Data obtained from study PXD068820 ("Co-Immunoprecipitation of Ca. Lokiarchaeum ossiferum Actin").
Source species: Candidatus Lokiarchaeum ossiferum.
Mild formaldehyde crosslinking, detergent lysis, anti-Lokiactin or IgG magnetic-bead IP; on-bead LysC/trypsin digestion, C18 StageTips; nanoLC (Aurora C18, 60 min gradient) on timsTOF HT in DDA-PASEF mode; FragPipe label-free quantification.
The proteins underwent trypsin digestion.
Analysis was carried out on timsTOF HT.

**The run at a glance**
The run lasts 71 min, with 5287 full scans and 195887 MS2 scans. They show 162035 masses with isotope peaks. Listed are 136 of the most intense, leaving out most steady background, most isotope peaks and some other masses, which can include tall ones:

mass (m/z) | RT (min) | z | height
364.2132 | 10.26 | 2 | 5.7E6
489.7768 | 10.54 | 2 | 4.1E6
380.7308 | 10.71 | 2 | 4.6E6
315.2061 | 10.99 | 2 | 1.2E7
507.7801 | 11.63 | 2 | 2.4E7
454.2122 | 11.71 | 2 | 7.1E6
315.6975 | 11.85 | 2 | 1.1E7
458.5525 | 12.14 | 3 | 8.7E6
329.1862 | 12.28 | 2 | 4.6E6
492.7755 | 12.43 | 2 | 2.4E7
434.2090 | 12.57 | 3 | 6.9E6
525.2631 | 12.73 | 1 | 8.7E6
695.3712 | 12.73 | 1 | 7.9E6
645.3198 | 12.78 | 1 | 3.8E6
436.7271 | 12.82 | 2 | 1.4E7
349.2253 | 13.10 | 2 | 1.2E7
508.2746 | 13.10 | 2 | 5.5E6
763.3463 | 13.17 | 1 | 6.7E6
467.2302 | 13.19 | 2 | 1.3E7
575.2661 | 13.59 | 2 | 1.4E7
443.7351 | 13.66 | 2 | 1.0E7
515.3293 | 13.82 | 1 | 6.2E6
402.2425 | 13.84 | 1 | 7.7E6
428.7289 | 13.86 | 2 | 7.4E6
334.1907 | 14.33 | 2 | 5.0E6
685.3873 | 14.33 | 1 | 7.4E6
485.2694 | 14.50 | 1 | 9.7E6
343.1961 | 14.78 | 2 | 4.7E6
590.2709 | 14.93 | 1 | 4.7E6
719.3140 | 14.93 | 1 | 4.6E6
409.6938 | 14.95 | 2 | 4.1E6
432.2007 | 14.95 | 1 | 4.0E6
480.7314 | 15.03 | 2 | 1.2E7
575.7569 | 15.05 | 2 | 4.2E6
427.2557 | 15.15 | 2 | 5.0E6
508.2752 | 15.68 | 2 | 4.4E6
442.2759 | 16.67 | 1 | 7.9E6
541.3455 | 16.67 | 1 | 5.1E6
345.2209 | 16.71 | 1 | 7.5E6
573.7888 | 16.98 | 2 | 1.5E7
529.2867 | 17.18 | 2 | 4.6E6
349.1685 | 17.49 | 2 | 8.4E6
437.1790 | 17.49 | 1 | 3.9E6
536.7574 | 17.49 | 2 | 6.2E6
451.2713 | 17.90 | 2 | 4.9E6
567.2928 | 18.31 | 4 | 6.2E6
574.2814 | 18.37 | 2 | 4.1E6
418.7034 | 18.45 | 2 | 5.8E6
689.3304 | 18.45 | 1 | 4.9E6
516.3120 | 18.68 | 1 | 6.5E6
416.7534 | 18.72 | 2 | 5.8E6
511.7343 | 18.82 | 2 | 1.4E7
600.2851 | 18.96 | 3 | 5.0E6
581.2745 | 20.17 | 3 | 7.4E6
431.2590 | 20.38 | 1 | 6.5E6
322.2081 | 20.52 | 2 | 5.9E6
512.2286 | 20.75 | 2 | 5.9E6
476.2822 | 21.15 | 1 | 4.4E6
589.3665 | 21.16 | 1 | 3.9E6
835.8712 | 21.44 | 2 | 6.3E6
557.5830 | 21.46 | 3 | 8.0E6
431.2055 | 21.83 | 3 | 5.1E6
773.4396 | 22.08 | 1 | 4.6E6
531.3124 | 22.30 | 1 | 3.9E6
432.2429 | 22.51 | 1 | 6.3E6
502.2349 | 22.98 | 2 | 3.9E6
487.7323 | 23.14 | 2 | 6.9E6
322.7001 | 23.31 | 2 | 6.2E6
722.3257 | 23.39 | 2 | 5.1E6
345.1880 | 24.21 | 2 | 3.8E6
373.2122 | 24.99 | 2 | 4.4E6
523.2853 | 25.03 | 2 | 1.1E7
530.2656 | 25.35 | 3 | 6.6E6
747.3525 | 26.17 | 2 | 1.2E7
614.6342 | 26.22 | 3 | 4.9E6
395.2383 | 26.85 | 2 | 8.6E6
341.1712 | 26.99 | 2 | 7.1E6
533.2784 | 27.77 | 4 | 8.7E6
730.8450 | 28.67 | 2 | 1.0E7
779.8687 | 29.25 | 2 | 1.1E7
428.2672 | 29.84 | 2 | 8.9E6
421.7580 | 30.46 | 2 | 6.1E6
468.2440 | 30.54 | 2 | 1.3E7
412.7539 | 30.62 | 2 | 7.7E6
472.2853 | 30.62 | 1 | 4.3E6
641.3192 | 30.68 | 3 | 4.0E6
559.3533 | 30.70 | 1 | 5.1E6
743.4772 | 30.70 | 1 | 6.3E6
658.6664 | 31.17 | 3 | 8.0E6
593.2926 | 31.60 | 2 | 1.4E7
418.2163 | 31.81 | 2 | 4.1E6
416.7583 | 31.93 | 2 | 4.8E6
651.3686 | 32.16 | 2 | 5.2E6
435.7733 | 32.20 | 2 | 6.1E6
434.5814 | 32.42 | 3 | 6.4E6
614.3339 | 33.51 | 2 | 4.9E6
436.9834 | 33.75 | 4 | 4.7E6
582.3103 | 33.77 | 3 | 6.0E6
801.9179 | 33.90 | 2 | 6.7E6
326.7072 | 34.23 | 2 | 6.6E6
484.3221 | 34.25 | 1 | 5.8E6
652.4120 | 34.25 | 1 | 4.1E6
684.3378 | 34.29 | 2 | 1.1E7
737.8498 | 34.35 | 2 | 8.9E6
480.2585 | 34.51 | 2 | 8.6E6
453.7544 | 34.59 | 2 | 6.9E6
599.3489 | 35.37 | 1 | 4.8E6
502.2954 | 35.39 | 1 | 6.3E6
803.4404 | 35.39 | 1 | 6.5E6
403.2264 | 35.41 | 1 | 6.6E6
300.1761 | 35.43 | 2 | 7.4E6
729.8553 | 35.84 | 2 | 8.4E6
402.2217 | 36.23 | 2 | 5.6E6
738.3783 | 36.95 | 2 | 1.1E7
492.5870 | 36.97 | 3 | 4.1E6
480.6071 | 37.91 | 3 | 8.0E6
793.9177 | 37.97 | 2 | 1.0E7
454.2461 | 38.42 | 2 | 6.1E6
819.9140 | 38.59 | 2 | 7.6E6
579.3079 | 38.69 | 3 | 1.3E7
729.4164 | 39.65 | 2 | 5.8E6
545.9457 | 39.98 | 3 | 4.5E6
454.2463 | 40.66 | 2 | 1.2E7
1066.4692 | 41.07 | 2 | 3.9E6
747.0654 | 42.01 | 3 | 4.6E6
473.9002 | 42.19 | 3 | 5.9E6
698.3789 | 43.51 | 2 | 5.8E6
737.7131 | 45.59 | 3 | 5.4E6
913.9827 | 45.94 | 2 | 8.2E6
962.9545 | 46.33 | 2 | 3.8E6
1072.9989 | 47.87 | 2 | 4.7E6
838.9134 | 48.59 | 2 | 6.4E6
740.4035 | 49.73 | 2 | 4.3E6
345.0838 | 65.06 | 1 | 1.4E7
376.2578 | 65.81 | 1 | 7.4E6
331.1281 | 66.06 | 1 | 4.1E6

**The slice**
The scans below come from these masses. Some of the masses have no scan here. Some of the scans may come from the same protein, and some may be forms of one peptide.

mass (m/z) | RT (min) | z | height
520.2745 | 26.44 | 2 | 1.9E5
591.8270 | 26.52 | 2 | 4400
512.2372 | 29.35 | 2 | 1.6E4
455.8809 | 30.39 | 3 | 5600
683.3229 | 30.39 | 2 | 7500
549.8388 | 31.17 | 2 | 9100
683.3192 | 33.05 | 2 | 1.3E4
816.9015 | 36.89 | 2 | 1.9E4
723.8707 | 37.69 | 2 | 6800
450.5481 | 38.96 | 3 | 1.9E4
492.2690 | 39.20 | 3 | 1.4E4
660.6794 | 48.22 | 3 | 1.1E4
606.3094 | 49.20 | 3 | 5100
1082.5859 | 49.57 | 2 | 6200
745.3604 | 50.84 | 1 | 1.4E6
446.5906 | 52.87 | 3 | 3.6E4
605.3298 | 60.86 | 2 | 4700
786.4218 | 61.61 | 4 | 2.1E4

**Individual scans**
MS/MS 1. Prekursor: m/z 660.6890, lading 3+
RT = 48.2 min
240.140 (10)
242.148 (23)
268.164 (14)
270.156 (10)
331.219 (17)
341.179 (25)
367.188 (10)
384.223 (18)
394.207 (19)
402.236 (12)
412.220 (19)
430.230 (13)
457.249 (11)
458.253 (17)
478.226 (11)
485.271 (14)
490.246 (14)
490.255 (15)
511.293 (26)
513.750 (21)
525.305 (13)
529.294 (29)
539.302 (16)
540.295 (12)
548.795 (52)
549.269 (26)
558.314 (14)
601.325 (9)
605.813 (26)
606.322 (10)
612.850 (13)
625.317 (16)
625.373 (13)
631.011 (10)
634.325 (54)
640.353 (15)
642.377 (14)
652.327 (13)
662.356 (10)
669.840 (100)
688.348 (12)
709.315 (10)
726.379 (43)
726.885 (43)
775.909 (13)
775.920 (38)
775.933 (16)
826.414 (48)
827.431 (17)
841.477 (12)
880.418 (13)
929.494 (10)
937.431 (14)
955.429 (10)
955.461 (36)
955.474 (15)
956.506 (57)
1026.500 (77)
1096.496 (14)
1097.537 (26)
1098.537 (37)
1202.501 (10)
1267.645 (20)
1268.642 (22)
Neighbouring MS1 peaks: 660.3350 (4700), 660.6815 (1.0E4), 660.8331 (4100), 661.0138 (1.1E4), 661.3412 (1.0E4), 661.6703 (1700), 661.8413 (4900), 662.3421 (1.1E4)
What each peak is: none
What it could be: not identified

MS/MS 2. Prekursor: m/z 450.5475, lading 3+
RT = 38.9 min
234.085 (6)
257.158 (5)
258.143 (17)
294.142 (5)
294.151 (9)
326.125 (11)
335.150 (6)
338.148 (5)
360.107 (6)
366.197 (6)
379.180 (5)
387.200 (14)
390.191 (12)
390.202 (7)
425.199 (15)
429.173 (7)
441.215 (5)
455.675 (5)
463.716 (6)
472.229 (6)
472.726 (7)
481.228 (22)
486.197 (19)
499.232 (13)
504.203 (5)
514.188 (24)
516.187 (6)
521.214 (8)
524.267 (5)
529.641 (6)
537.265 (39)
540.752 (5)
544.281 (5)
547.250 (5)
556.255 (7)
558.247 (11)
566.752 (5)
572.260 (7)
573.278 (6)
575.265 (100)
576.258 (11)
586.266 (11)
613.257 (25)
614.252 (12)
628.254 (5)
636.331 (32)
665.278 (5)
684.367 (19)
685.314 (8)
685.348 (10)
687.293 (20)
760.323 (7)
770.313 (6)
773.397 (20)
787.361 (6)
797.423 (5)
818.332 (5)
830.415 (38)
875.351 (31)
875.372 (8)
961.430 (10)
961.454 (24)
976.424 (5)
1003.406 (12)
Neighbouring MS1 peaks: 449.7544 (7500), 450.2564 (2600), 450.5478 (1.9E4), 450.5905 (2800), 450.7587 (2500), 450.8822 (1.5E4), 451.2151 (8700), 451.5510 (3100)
What each peak is:
258.143	b3
326.125	internal MGH
387.200	y6²⁺
390.202	y3
425.199	internal MGHV
472.229	y8-H2O²⁺
472.726	y8-NH3²⁺
481.228	y8²⁺
499.232	internal HVFD
537.265	y4
566.752	y10-NH3²⁺
575.265	y10²⁺
636.331	y5
773.397	y6
830.415	y7
961.454	y8
What it could be:
  SIGMMGHVFDQK: 99%
Protein: ATP citrate synthase (NEF87_000072, A0ABY6HJT3)

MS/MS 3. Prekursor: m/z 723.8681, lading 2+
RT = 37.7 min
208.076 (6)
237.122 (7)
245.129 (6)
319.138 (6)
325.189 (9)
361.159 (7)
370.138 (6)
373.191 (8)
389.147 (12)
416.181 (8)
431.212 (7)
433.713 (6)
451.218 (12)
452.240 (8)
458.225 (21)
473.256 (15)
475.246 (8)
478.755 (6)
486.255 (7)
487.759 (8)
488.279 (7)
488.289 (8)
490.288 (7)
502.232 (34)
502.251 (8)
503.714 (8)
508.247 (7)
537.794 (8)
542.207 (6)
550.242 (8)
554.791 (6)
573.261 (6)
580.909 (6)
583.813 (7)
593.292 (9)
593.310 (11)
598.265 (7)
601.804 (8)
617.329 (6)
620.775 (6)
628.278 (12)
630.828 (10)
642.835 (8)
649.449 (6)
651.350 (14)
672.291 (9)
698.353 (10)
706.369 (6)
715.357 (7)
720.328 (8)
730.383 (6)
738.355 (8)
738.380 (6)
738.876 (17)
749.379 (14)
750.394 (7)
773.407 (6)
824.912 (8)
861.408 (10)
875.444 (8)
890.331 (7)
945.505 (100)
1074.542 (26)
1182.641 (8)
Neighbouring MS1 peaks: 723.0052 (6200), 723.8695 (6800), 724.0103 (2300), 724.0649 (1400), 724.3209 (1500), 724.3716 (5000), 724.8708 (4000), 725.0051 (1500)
What each peak is:
245.129	b2
373.191	b3
389.147	internal MQE
458.225	y4
473.256	y8²⁺
486.255	b8-H2O²⁺
488.289	internal PVYK
502.232	b4
593.292	y10-NH3²⁺
601.804	y10²⁺
698.353	b6
715.357	precursor-NH3²⁺
749.379	y6
861.408	b7
945.505	y8
1074.542	y9
What it could be:
  IMQEPVYKPNLD: 99%
Protein: Uncharacterized protein (NEF87_002545, A0ABY6HRX1)

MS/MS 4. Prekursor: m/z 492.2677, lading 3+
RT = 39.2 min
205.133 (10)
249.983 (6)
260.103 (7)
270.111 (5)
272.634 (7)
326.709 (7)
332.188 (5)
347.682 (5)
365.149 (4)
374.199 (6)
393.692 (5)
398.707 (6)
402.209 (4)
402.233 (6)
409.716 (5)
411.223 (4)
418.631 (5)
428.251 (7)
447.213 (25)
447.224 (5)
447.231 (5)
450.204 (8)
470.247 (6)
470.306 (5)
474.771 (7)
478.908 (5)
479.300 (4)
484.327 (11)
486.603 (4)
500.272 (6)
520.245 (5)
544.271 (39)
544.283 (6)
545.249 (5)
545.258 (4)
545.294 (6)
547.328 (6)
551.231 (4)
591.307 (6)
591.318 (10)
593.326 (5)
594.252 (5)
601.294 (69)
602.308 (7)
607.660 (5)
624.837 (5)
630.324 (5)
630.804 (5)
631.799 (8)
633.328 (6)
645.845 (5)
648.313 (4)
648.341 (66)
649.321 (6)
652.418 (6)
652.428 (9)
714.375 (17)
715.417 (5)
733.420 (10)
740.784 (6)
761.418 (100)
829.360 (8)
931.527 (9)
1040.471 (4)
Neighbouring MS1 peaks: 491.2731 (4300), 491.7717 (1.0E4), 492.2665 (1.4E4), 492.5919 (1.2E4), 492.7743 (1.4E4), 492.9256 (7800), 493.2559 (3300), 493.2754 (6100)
What each peak is:
270.111	internal GPN[Deamidated]
332.188	y4
411.223	b4-NH3
428.251	b4
447.224	y5
544.271	y6
591.318	b5
601.294	y7
630.324	b6-H2O
648.341	b6
714.375	y8
733.420	a7
761.418	b7
931.527	b9
What it could be:
  KGEIYGLLGPN[Deamidated]GAGK: 95%
Protein: Trehalose/maltose import ATP-binding protein MalK (NEF87_000752, A0ABY6HQ13)

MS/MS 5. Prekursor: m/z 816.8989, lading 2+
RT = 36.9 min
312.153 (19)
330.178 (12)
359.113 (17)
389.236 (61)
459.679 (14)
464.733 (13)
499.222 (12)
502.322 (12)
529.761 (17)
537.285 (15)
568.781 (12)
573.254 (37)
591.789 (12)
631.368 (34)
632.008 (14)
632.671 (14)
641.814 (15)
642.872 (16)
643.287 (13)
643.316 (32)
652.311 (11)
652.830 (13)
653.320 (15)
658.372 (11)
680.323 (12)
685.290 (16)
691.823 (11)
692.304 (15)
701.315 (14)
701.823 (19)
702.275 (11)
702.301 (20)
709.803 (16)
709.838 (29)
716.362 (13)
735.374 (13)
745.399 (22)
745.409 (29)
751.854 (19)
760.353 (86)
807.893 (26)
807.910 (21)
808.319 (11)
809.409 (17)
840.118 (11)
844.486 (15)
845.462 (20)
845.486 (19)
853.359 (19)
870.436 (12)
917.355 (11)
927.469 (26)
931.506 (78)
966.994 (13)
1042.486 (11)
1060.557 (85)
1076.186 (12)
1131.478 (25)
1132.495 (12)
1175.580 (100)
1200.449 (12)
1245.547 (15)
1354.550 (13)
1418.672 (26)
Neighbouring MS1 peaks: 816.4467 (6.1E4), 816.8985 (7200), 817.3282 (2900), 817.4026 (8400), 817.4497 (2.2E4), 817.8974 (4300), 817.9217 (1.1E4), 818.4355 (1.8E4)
What each peak is:
312.153	b3-H2O
389.236	y3
502.322	y4
573.254	b5
631.368	y5
643.316	y11-H2O²⁺
652.311	y11²⁺
701.315	y12-NH3²⁺
702.301	b6
709.838	y12²⁺
745.409	y6
751.854	y13-NH3²⁺
760.353	y13²⁺
807.893	precursor-H2O²⁺
844.486	y7
931.506	y8
1060.557	y9
1131.478	b10
1175.580	y10
1418.672	y12
What it could be:
  LTDQDESVNEIIEK: 99%
Protein: Trehalose/maltose import ATP-binding protein MalK (NEF87_000752, A0ABY6HQ13)

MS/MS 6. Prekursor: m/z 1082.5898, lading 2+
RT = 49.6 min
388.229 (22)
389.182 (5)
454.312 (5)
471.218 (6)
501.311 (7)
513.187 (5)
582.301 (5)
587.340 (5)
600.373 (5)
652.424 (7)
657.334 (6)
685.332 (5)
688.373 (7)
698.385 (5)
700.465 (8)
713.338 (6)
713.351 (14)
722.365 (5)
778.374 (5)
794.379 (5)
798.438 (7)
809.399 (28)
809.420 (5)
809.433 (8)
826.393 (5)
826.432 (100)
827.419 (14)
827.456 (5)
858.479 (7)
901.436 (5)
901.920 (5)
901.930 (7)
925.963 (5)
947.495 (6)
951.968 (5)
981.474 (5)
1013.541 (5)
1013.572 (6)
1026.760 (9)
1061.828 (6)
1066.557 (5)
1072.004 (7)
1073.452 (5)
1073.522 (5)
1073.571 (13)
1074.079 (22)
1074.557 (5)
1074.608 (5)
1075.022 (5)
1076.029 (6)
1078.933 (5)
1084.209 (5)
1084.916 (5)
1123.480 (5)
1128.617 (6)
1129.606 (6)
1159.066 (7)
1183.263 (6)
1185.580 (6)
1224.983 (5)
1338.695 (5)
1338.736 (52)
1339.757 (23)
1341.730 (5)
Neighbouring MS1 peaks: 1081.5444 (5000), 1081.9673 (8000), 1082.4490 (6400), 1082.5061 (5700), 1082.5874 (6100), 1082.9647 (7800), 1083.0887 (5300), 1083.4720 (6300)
What each peak is:
388.229	y3
471.218	internal ENNI
501.311	y4
600.373	y5
713.351	b6
798.438	a7
809.399	b7-NH3
826.432	b7
1013.572	y9
1073.571	precursor-H2O²⁺
1074.079	precursor-NH3²⁺
1128.617	y10
1338.736	y12
What it could be:
  LLEENNIPIDGQEVVIVNR: 90%
Protein: Bifunctional protein FolD (folD, A0ABY6HMG5)

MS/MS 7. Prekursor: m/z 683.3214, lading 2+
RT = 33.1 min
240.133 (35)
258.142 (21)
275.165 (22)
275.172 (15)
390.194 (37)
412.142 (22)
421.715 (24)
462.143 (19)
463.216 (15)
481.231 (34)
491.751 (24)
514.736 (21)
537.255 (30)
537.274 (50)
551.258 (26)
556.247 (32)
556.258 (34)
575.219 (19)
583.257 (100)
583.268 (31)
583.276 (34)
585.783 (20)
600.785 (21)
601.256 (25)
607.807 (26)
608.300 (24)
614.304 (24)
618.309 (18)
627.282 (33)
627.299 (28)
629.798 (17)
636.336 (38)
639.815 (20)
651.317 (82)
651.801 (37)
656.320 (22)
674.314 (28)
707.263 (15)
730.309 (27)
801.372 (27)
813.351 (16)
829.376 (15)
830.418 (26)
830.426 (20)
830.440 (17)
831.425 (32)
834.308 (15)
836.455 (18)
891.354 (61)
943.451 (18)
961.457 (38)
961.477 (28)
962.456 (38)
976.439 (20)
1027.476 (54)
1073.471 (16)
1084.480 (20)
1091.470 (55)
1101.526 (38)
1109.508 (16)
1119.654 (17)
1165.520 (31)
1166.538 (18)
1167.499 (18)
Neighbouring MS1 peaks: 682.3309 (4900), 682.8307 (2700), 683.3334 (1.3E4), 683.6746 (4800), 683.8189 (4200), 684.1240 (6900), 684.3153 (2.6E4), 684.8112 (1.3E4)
Compared with scan 2, the neutral mass is about 16.01 Da heavier. Recurring here: scan 2's b3, y3, y4, y5, y7, y8 and y8²⁺. Shifted by that mass, divided by the ion's charge: that scan's y10²⁺ to 583.257.
What each peak is:
240.133	b3-H2O
258.142	b3
275.172	y2
390.194	y3
481.231	y8²⁺
537.274	y4
551.258	y10-CH4SO²⁺
583.257	y10²⁺
601.256	b11-H2O²⁺
607.807	y11-CH4SO²⁺
636.336	y5
639.815	y11²⁺
651.317	precursor-CH4SO²⁺
674.314	precursor-H2O²⁺
730.309	b7
801.372	a8
829.376	b8
830.418	y7
943.451	y8-H2O
961.457	y8
962.456	y8 M+1
976.439	b9
1027.476	b10-CH4SO
1073.471	b10-H2O
1091.470	b10
1165.520	y10
What it could be:
  SIGM[Oxidation]MGHVFDQK: 99%
Protein: ATP citrate synthase (NEF87_000072, A0ABY6HJT3)

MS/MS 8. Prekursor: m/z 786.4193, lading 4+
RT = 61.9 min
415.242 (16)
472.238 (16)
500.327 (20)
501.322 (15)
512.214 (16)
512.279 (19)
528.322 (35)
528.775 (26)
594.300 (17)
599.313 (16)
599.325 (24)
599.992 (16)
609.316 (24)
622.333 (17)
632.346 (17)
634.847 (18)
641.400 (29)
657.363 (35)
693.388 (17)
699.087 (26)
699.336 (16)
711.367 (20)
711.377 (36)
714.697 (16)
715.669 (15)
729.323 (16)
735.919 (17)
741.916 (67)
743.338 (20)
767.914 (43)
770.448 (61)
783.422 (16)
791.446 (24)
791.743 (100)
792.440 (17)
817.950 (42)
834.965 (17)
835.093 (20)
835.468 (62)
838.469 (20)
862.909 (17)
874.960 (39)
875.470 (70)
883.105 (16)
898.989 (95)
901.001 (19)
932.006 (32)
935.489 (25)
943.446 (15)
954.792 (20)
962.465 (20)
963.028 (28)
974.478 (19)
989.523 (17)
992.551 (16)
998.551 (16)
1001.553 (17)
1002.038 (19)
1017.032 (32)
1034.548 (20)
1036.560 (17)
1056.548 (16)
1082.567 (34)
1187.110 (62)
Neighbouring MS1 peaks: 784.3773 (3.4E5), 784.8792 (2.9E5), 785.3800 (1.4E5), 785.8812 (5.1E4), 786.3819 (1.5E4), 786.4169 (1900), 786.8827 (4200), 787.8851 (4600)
What each peak is:
415.242	b4
500.327	a5
512.214	internal PNEGN
512.279	y13³⁺
528.322	b5
641.400	b6
711.377	y12²⁺
767.914	y13²⁺
770.448	b7
791.743	y21³⁺
874.960	y15²⁺
1017.032	y18²⁺
1187.110	y21²⁺
What it could be:
  MILGLLEPNEGNIDVLGLHPERDEVELK: 90%
Protein: Trehalose/maltose import ATP-binding protein MalK (NEF87_000752, A0ABY6HQ13)

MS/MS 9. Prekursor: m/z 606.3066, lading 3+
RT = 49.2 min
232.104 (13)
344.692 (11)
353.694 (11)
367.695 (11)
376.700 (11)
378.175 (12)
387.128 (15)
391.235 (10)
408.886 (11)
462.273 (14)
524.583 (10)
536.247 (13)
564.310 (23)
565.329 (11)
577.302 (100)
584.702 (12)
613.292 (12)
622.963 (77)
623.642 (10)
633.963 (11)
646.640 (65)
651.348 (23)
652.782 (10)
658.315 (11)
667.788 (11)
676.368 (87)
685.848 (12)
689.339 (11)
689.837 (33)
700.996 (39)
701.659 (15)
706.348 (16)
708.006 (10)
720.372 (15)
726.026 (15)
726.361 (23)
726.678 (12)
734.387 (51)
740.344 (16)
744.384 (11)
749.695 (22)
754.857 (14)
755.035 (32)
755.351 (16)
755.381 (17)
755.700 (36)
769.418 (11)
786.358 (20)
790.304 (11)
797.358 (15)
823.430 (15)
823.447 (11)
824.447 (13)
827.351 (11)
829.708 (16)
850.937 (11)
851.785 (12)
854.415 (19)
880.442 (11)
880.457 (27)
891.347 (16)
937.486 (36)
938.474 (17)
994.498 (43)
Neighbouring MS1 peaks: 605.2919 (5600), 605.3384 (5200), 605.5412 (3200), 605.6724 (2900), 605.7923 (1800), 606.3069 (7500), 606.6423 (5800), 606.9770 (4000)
What each peak is:
367.695	b7-H2O²⁺
376.700	b7²⁺
391.235	y3
462.273	y4
564.310	b5
577.302	y5
651.348	b6
676.368	y6
734.387	b7-H2O
823.430	y7
880.457	b8
937.486	y8
994.498	b9
What it could be:
  VVHVESTQNFVDAMLK: 90%
Protein: Coenzyme A biosynthesis bifunctional protein CoaBC (coaBC, A0ABY6HPT9)

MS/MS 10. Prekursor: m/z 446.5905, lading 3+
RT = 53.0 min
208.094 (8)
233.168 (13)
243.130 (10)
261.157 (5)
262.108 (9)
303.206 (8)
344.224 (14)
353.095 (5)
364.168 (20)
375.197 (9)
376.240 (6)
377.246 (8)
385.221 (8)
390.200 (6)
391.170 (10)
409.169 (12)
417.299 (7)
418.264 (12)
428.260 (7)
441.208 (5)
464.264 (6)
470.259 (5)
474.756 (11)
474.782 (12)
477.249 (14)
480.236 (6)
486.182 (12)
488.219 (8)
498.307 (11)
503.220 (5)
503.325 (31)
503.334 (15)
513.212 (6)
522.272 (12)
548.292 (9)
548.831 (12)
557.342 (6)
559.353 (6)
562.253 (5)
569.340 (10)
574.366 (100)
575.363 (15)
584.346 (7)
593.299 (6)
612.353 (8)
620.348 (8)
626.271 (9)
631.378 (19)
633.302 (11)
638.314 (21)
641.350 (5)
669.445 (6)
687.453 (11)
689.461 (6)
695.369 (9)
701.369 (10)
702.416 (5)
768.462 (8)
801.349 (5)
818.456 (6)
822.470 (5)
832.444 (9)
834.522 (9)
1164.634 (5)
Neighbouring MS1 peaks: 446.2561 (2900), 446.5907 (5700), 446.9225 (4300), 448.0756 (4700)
What each peak is:
243.130	b2
344.224	y6²⁺
390.200	b3
428.260	internal ASIR
474.782	y8²⁺
503.334	y4
522.272	internal LFNF
557.342	y5-NH3
574.366	y5
633.302	b5-H2O
669.445	y6-H2O
687.453	y6
834.522	y7
What it could be:
  ELFNFIASIRK: 99%
Protein: Trehalose/maltose import ATP-binding protein MalK (NEF87_000752, A0ABY6HQ13)

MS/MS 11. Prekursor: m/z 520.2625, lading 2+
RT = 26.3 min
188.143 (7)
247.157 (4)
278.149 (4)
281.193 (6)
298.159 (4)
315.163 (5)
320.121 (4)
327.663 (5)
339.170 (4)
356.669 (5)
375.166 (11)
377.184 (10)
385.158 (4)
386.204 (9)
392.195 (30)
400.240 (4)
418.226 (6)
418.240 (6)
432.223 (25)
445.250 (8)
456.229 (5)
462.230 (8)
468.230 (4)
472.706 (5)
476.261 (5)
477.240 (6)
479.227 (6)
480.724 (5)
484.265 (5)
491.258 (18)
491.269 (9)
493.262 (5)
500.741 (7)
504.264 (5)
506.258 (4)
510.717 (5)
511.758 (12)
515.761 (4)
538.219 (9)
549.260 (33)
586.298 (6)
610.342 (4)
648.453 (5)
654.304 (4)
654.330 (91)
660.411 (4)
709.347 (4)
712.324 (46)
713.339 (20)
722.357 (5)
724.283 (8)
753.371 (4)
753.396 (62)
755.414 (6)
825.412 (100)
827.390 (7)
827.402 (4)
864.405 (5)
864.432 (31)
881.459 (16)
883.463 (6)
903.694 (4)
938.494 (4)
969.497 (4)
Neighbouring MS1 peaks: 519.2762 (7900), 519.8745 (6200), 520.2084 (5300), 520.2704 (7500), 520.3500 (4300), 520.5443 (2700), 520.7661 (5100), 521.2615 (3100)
What each peak is:
278.149	y2
327.663	y5²⁺
375.166	y3-NH3
377.184	internal YVN
386.204	b4
392.195	y3
491.269	y4
511.758	precursor-NH3²⁺
549.260	b5
654.330	y5
753.396	y6
864.432	y7-NH3
881.459	y7
What it could be:
  ASQVYVNMK: 99%
Protein: Bifunctional protein FolD (folD, A0ABY6HMG5)

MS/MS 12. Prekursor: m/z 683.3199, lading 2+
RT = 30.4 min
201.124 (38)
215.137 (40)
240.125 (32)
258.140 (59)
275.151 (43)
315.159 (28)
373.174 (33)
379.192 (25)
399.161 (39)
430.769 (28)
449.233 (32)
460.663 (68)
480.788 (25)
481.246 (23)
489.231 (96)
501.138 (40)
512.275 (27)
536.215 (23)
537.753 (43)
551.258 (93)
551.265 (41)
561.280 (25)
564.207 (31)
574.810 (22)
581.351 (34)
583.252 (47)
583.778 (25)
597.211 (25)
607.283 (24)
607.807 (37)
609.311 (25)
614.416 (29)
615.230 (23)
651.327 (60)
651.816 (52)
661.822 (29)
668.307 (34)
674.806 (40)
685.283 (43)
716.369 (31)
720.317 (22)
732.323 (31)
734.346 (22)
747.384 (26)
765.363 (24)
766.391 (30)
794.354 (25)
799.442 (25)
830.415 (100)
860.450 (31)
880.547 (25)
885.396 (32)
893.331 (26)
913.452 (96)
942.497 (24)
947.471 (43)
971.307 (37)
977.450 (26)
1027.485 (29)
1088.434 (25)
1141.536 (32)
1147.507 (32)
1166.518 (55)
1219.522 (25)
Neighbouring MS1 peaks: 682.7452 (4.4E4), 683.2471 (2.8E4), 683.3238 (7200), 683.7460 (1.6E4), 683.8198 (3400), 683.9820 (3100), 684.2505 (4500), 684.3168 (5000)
The same precursor as scan 7, but 3 min earlier. A modification may sit on another residue here, which would move the fragments between the two sites. Recurring here: that scan's b3, y7 and y10²⁺.
What each peak is:
201.124	b2
258.140	b3
373.174	y3-NH3
489.231	y8²⁺
536.215	b5
551.258	y10-CH4SO²⁺
583.252	y10²⁺
674.806	precursor-NH3²⁺
830.415	y7
913.452	y8-CH4SO
977.450	y8
1147.507	y10-H2O
1219.522	b11
What it could be:
  SIGMM[Oxidation]GHVFDQK: 85%
  something unlisted: 15%
Protein: ATP citrate synthase (NEF87_000072, A0ABY6HJT3)

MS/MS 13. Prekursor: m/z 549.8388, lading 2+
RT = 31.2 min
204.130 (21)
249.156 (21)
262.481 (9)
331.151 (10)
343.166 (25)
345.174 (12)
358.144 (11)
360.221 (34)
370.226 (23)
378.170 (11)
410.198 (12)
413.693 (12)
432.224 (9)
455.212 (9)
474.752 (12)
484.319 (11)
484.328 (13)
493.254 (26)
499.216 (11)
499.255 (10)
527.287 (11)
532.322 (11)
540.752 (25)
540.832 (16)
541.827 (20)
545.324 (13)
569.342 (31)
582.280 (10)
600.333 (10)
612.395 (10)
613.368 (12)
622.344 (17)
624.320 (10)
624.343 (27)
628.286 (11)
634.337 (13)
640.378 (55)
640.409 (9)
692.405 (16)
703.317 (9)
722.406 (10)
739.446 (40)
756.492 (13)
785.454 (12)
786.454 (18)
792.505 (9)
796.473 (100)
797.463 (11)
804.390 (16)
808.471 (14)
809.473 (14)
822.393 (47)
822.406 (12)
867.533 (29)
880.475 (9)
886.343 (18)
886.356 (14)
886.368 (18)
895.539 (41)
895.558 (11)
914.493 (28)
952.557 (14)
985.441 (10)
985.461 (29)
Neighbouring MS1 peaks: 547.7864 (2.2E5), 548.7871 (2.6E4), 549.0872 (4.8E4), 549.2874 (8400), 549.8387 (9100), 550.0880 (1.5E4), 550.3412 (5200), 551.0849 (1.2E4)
What each peak is:
360.221	y4
370.226	b7²⁺
540.832	precursor-H2O²⁺
569.342	b5
640.378	b6
739.446	b7
756.492	y8
796.473	b8
895.539	b9
952.557	b10
What it could be:
  RADIIAVGVGK: 99%
Protein: Bifunctional protein FolD (folD, A0ABY6HMG5)

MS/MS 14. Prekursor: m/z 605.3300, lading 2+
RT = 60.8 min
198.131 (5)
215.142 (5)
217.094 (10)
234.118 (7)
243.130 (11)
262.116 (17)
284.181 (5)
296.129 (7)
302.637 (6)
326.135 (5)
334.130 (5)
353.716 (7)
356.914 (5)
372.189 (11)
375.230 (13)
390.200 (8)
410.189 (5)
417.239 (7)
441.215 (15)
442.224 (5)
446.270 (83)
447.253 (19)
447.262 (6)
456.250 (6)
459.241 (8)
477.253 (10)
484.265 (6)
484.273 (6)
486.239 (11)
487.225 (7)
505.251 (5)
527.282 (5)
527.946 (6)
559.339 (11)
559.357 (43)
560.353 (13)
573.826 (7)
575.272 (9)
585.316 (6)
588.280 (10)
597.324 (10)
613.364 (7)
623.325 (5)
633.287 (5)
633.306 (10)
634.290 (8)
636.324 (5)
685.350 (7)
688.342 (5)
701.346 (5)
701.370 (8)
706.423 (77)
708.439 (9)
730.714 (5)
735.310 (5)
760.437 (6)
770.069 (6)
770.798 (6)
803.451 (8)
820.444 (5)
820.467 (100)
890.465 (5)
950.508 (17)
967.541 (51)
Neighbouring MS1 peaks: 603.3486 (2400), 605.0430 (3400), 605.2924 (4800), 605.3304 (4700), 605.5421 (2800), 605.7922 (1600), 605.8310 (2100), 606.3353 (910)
Relative to scan 10, the neutral mass is about 128.10 Da lighter. The peaks in common include that scan's b2 and b3. Moved by the same mass: that scan's y4 to 375.230 (y3 here), y5 to 446.270 (y4 here), y6 to 559.357 (y5 here), y7 to 706.423 (y6 here).
What each peak is:
215.142	a2
243.130	b2
262.116	internal FN
353.716	y6²⁺
372.189	b3-H2O
375.230	y3
390.200	b3
446.270	y4
484.273	y8²⁺
486.239	b4-H2O
487.225	b4-NH3
559.357	y5
633.306	b5-H2O
634.290	b5-NH3
706.423	y6
803.451	y7-NH3
820.467	y7
950.508	y8-NH3
967.541	y8
What it could be:
  ELFNFIASIR: 99%
Protein: Trehalose/maltose import ATP-binding protein MalK (NEF87_000752, A0ABY6HQ13)

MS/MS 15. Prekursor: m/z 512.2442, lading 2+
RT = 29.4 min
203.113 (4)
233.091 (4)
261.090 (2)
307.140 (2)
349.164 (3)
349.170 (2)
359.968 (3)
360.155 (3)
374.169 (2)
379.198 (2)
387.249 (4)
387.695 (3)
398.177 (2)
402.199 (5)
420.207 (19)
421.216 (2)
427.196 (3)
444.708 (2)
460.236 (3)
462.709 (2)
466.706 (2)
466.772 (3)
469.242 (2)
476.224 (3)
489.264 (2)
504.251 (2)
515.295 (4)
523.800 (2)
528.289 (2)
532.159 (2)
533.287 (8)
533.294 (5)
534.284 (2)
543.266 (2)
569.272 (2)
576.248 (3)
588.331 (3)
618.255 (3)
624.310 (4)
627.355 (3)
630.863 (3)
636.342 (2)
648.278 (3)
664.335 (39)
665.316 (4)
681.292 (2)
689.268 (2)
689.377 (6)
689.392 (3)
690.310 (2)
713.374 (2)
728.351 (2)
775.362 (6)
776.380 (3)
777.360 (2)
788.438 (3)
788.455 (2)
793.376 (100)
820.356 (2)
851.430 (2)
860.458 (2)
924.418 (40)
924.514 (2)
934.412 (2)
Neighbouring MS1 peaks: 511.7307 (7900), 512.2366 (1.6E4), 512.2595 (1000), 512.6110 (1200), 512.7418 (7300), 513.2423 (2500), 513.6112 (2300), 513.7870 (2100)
What each peak is:
261.090	internal ME
349.170	y3
360.155	b3
402.199	y4-H2O
420.207	y4
462.709	y8²⁺
533.294	y5
664.335	y6
775.362	y7-H2O
793.376	y7
924.418	y8
What it could be:
  VMEMIASDK: 99%
Protein: Bifunctional protein FolD (folD, A0ABY6HMG5)

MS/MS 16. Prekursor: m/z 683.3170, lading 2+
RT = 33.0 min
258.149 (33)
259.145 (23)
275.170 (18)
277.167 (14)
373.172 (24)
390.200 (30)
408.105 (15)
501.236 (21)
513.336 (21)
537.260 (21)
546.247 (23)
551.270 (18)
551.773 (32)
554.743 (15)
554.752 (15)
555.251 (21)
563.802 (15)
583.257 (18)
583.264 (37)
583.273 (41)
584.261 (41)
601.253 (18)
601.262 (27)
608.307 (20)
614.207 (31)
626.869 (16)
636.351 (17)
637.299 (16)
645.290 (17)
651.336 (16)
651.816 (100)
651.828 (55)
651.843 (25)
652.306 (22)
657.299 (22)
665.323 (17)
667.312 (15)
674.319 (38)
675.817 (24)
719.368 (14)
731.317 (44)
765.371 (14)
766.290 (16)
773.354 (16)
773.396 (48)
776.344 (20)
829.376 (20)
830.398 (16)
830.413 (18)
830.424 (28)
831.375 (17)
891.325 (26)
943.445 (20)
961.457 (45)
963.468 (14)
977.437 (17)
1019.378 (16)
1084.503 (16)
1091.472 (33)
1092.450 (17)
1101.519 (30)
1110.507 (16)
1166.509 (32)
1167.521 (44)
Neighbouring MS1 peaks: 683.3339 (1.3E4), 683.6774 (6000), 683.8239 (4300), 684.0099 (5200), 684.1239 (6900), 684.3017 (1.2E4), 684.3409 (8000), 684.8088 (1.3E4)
The same precursor as scan 7 and at about the same time. Shared peaks include scan 7's b3, b8, b10, y2, y3, y7, y8 and y10²⁺.
What each peak is:
258.149	b3
275.170	y2
373.172	y3-NH3
390.200	y3
537.260	y4
546.247	b10²⁺
554.752	y9²⁺
555.251	y9²⁺ M+1
583.257	y10²⁺
601.262	b11-H2O²⁺
674.319	precursor-H2O²⁺
765.371	b8-CH4SO
773.396	y6
829.376	b8
830.413	y7
943.445	y8-H2O
961.457	y8
1091.472	b10
1101.519	y10-CH4SO
What it could be:
  SIGM[Oxidation]MGHVFDQK: 98%
Protein: ATP citrate synthase (NEF87_000072, A0ABY6HJT3)

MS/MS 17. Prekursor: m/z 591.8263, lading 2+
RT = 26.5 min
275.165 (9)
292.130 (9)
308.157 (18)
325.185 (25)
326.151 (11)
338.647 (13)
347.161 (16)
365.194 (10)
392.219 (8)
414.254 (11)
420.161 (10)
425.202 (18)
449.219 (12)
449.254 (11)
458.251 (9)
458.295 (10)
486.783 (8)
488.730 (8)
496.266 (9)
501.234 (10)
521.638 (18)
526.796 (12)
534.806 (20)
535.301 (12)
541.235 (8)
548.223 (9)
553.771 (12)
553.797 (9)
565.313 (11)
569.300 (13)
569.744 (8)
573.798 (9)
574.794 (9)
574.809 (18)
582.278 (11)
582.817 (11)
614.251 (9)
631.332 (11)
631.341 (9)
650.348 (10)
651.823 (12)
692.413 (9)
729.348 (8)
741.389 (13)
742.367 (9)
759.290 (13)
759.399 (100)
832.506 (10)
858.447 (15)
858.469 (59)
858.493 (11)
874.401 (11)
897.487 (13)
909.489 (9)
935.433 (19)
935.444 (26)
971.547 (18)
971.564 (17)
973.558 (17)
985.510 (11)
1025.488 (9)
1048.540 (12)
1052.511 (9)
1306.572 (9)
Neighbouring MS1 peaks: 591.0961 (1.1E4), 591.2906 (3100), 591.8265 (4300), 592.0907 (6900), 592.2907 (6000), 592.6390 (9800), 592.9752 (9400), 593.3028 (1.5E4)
What each peak is:
308.157	b3-NH3
325.185	b3
534.806	y9²⁺
582.817	precursor-H2O²⁺
631.341	y5
741.389	y6-H2O
742.367	y6-NH3
759.399	y6
858.469	y7
971.547	y8
What it could be:
  NPIVQENIQK: 99%
Protein: Coenzyme A biosynthesis bifunctional protein CoaBC (coaBC, A0ABY6HPT9)

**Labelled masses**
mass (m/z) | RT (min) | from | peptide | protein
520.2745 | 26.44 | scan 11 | ASQVYVNMK | folD
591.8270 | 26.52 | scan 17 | NPIVQENIQK | coaBC
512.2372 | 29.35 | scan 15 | VMEMIASDK | folD
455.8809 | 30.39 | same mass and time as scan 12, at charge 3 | SIGMM[Oxidation]GHVFDQK | ATP citrate synthase (A0ABY6HJT3)
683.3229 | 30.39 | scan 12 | SIGMM[Oxidation]GHVFDQK | ATP citrate synthase (A0ABY6HJT3)
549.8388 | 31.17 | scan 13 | RADIIAVGVGK | folD
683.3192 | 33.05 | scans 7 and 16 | SIGM[Oxidation]MGHVFDQK | ATP citrate synthase (A0ABY6HJT3)
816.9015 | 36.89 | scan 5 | LTDQDESVNEIIEK | Trehalose/maltose import ATP-binding protein MalK (A0ABY6HQ13)
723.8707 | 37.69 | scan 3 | IMQEPVYKPNLD | Uncharacterized protein (A0ABY6HRX1)
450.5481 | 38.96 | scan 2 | SIGMMGHVFDQK | ATP citrate synthase (A0ABY6HJT3)
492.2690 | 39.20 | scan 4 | KGEIYGLLGPN[Deamidated]GAGK | Trehalose/maltose import ATP-binding protein MalK (A0ABY6HQ13)
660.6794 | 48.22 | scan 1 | not assigned | -
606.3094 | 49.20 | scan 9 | VVHVESTQNFVDAMLK | coaBC
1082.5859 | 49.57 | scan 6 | LLEENNIPIDGQEVVIVNR | folD
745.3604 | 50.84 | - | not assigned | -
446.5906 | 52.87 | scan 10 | ELFNFIASIRK | Trehalose/maltose import ATP-binding protein MalK (A0ABY6HQ13)
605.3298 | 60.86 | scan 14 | ELFNFIASIR | Trehalose/maltose import ATP-binding protein MalK (A0ABY6HQ13)
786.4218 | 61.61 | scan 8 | MILGLLEPNEGNIDVLGLHPERDEVELK | Trehalose/maltose import ATP-binding protein MalK (A0ABY6HQ13)

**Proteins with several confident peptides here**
- Scans 4, 5, 8, 10 and 14: 5 peptides of Trehalose/maltose import ATP-binding protein MalK (NEF87_000752, A0ABY6HQ13). These scans cover residues 32-46, 52-79, 99-109 and 245-258 of its 268 residues.
- Scans 6, 11, 13 and 15: 4 peptides of Bifunctional protein FolD (folD, A0ABY6HMG5). These scans cover residues 46-54, 112-120, 151-169 and 204-214 of its 287 residues.
- Scans 9 and 17: 2 peptides of Coenzyme A biosynthesis bifunctional protein CoaBC (coaBC, A0ABY6HPT9). These scans cover residues 155-164 and 266-281 of its 423 residues.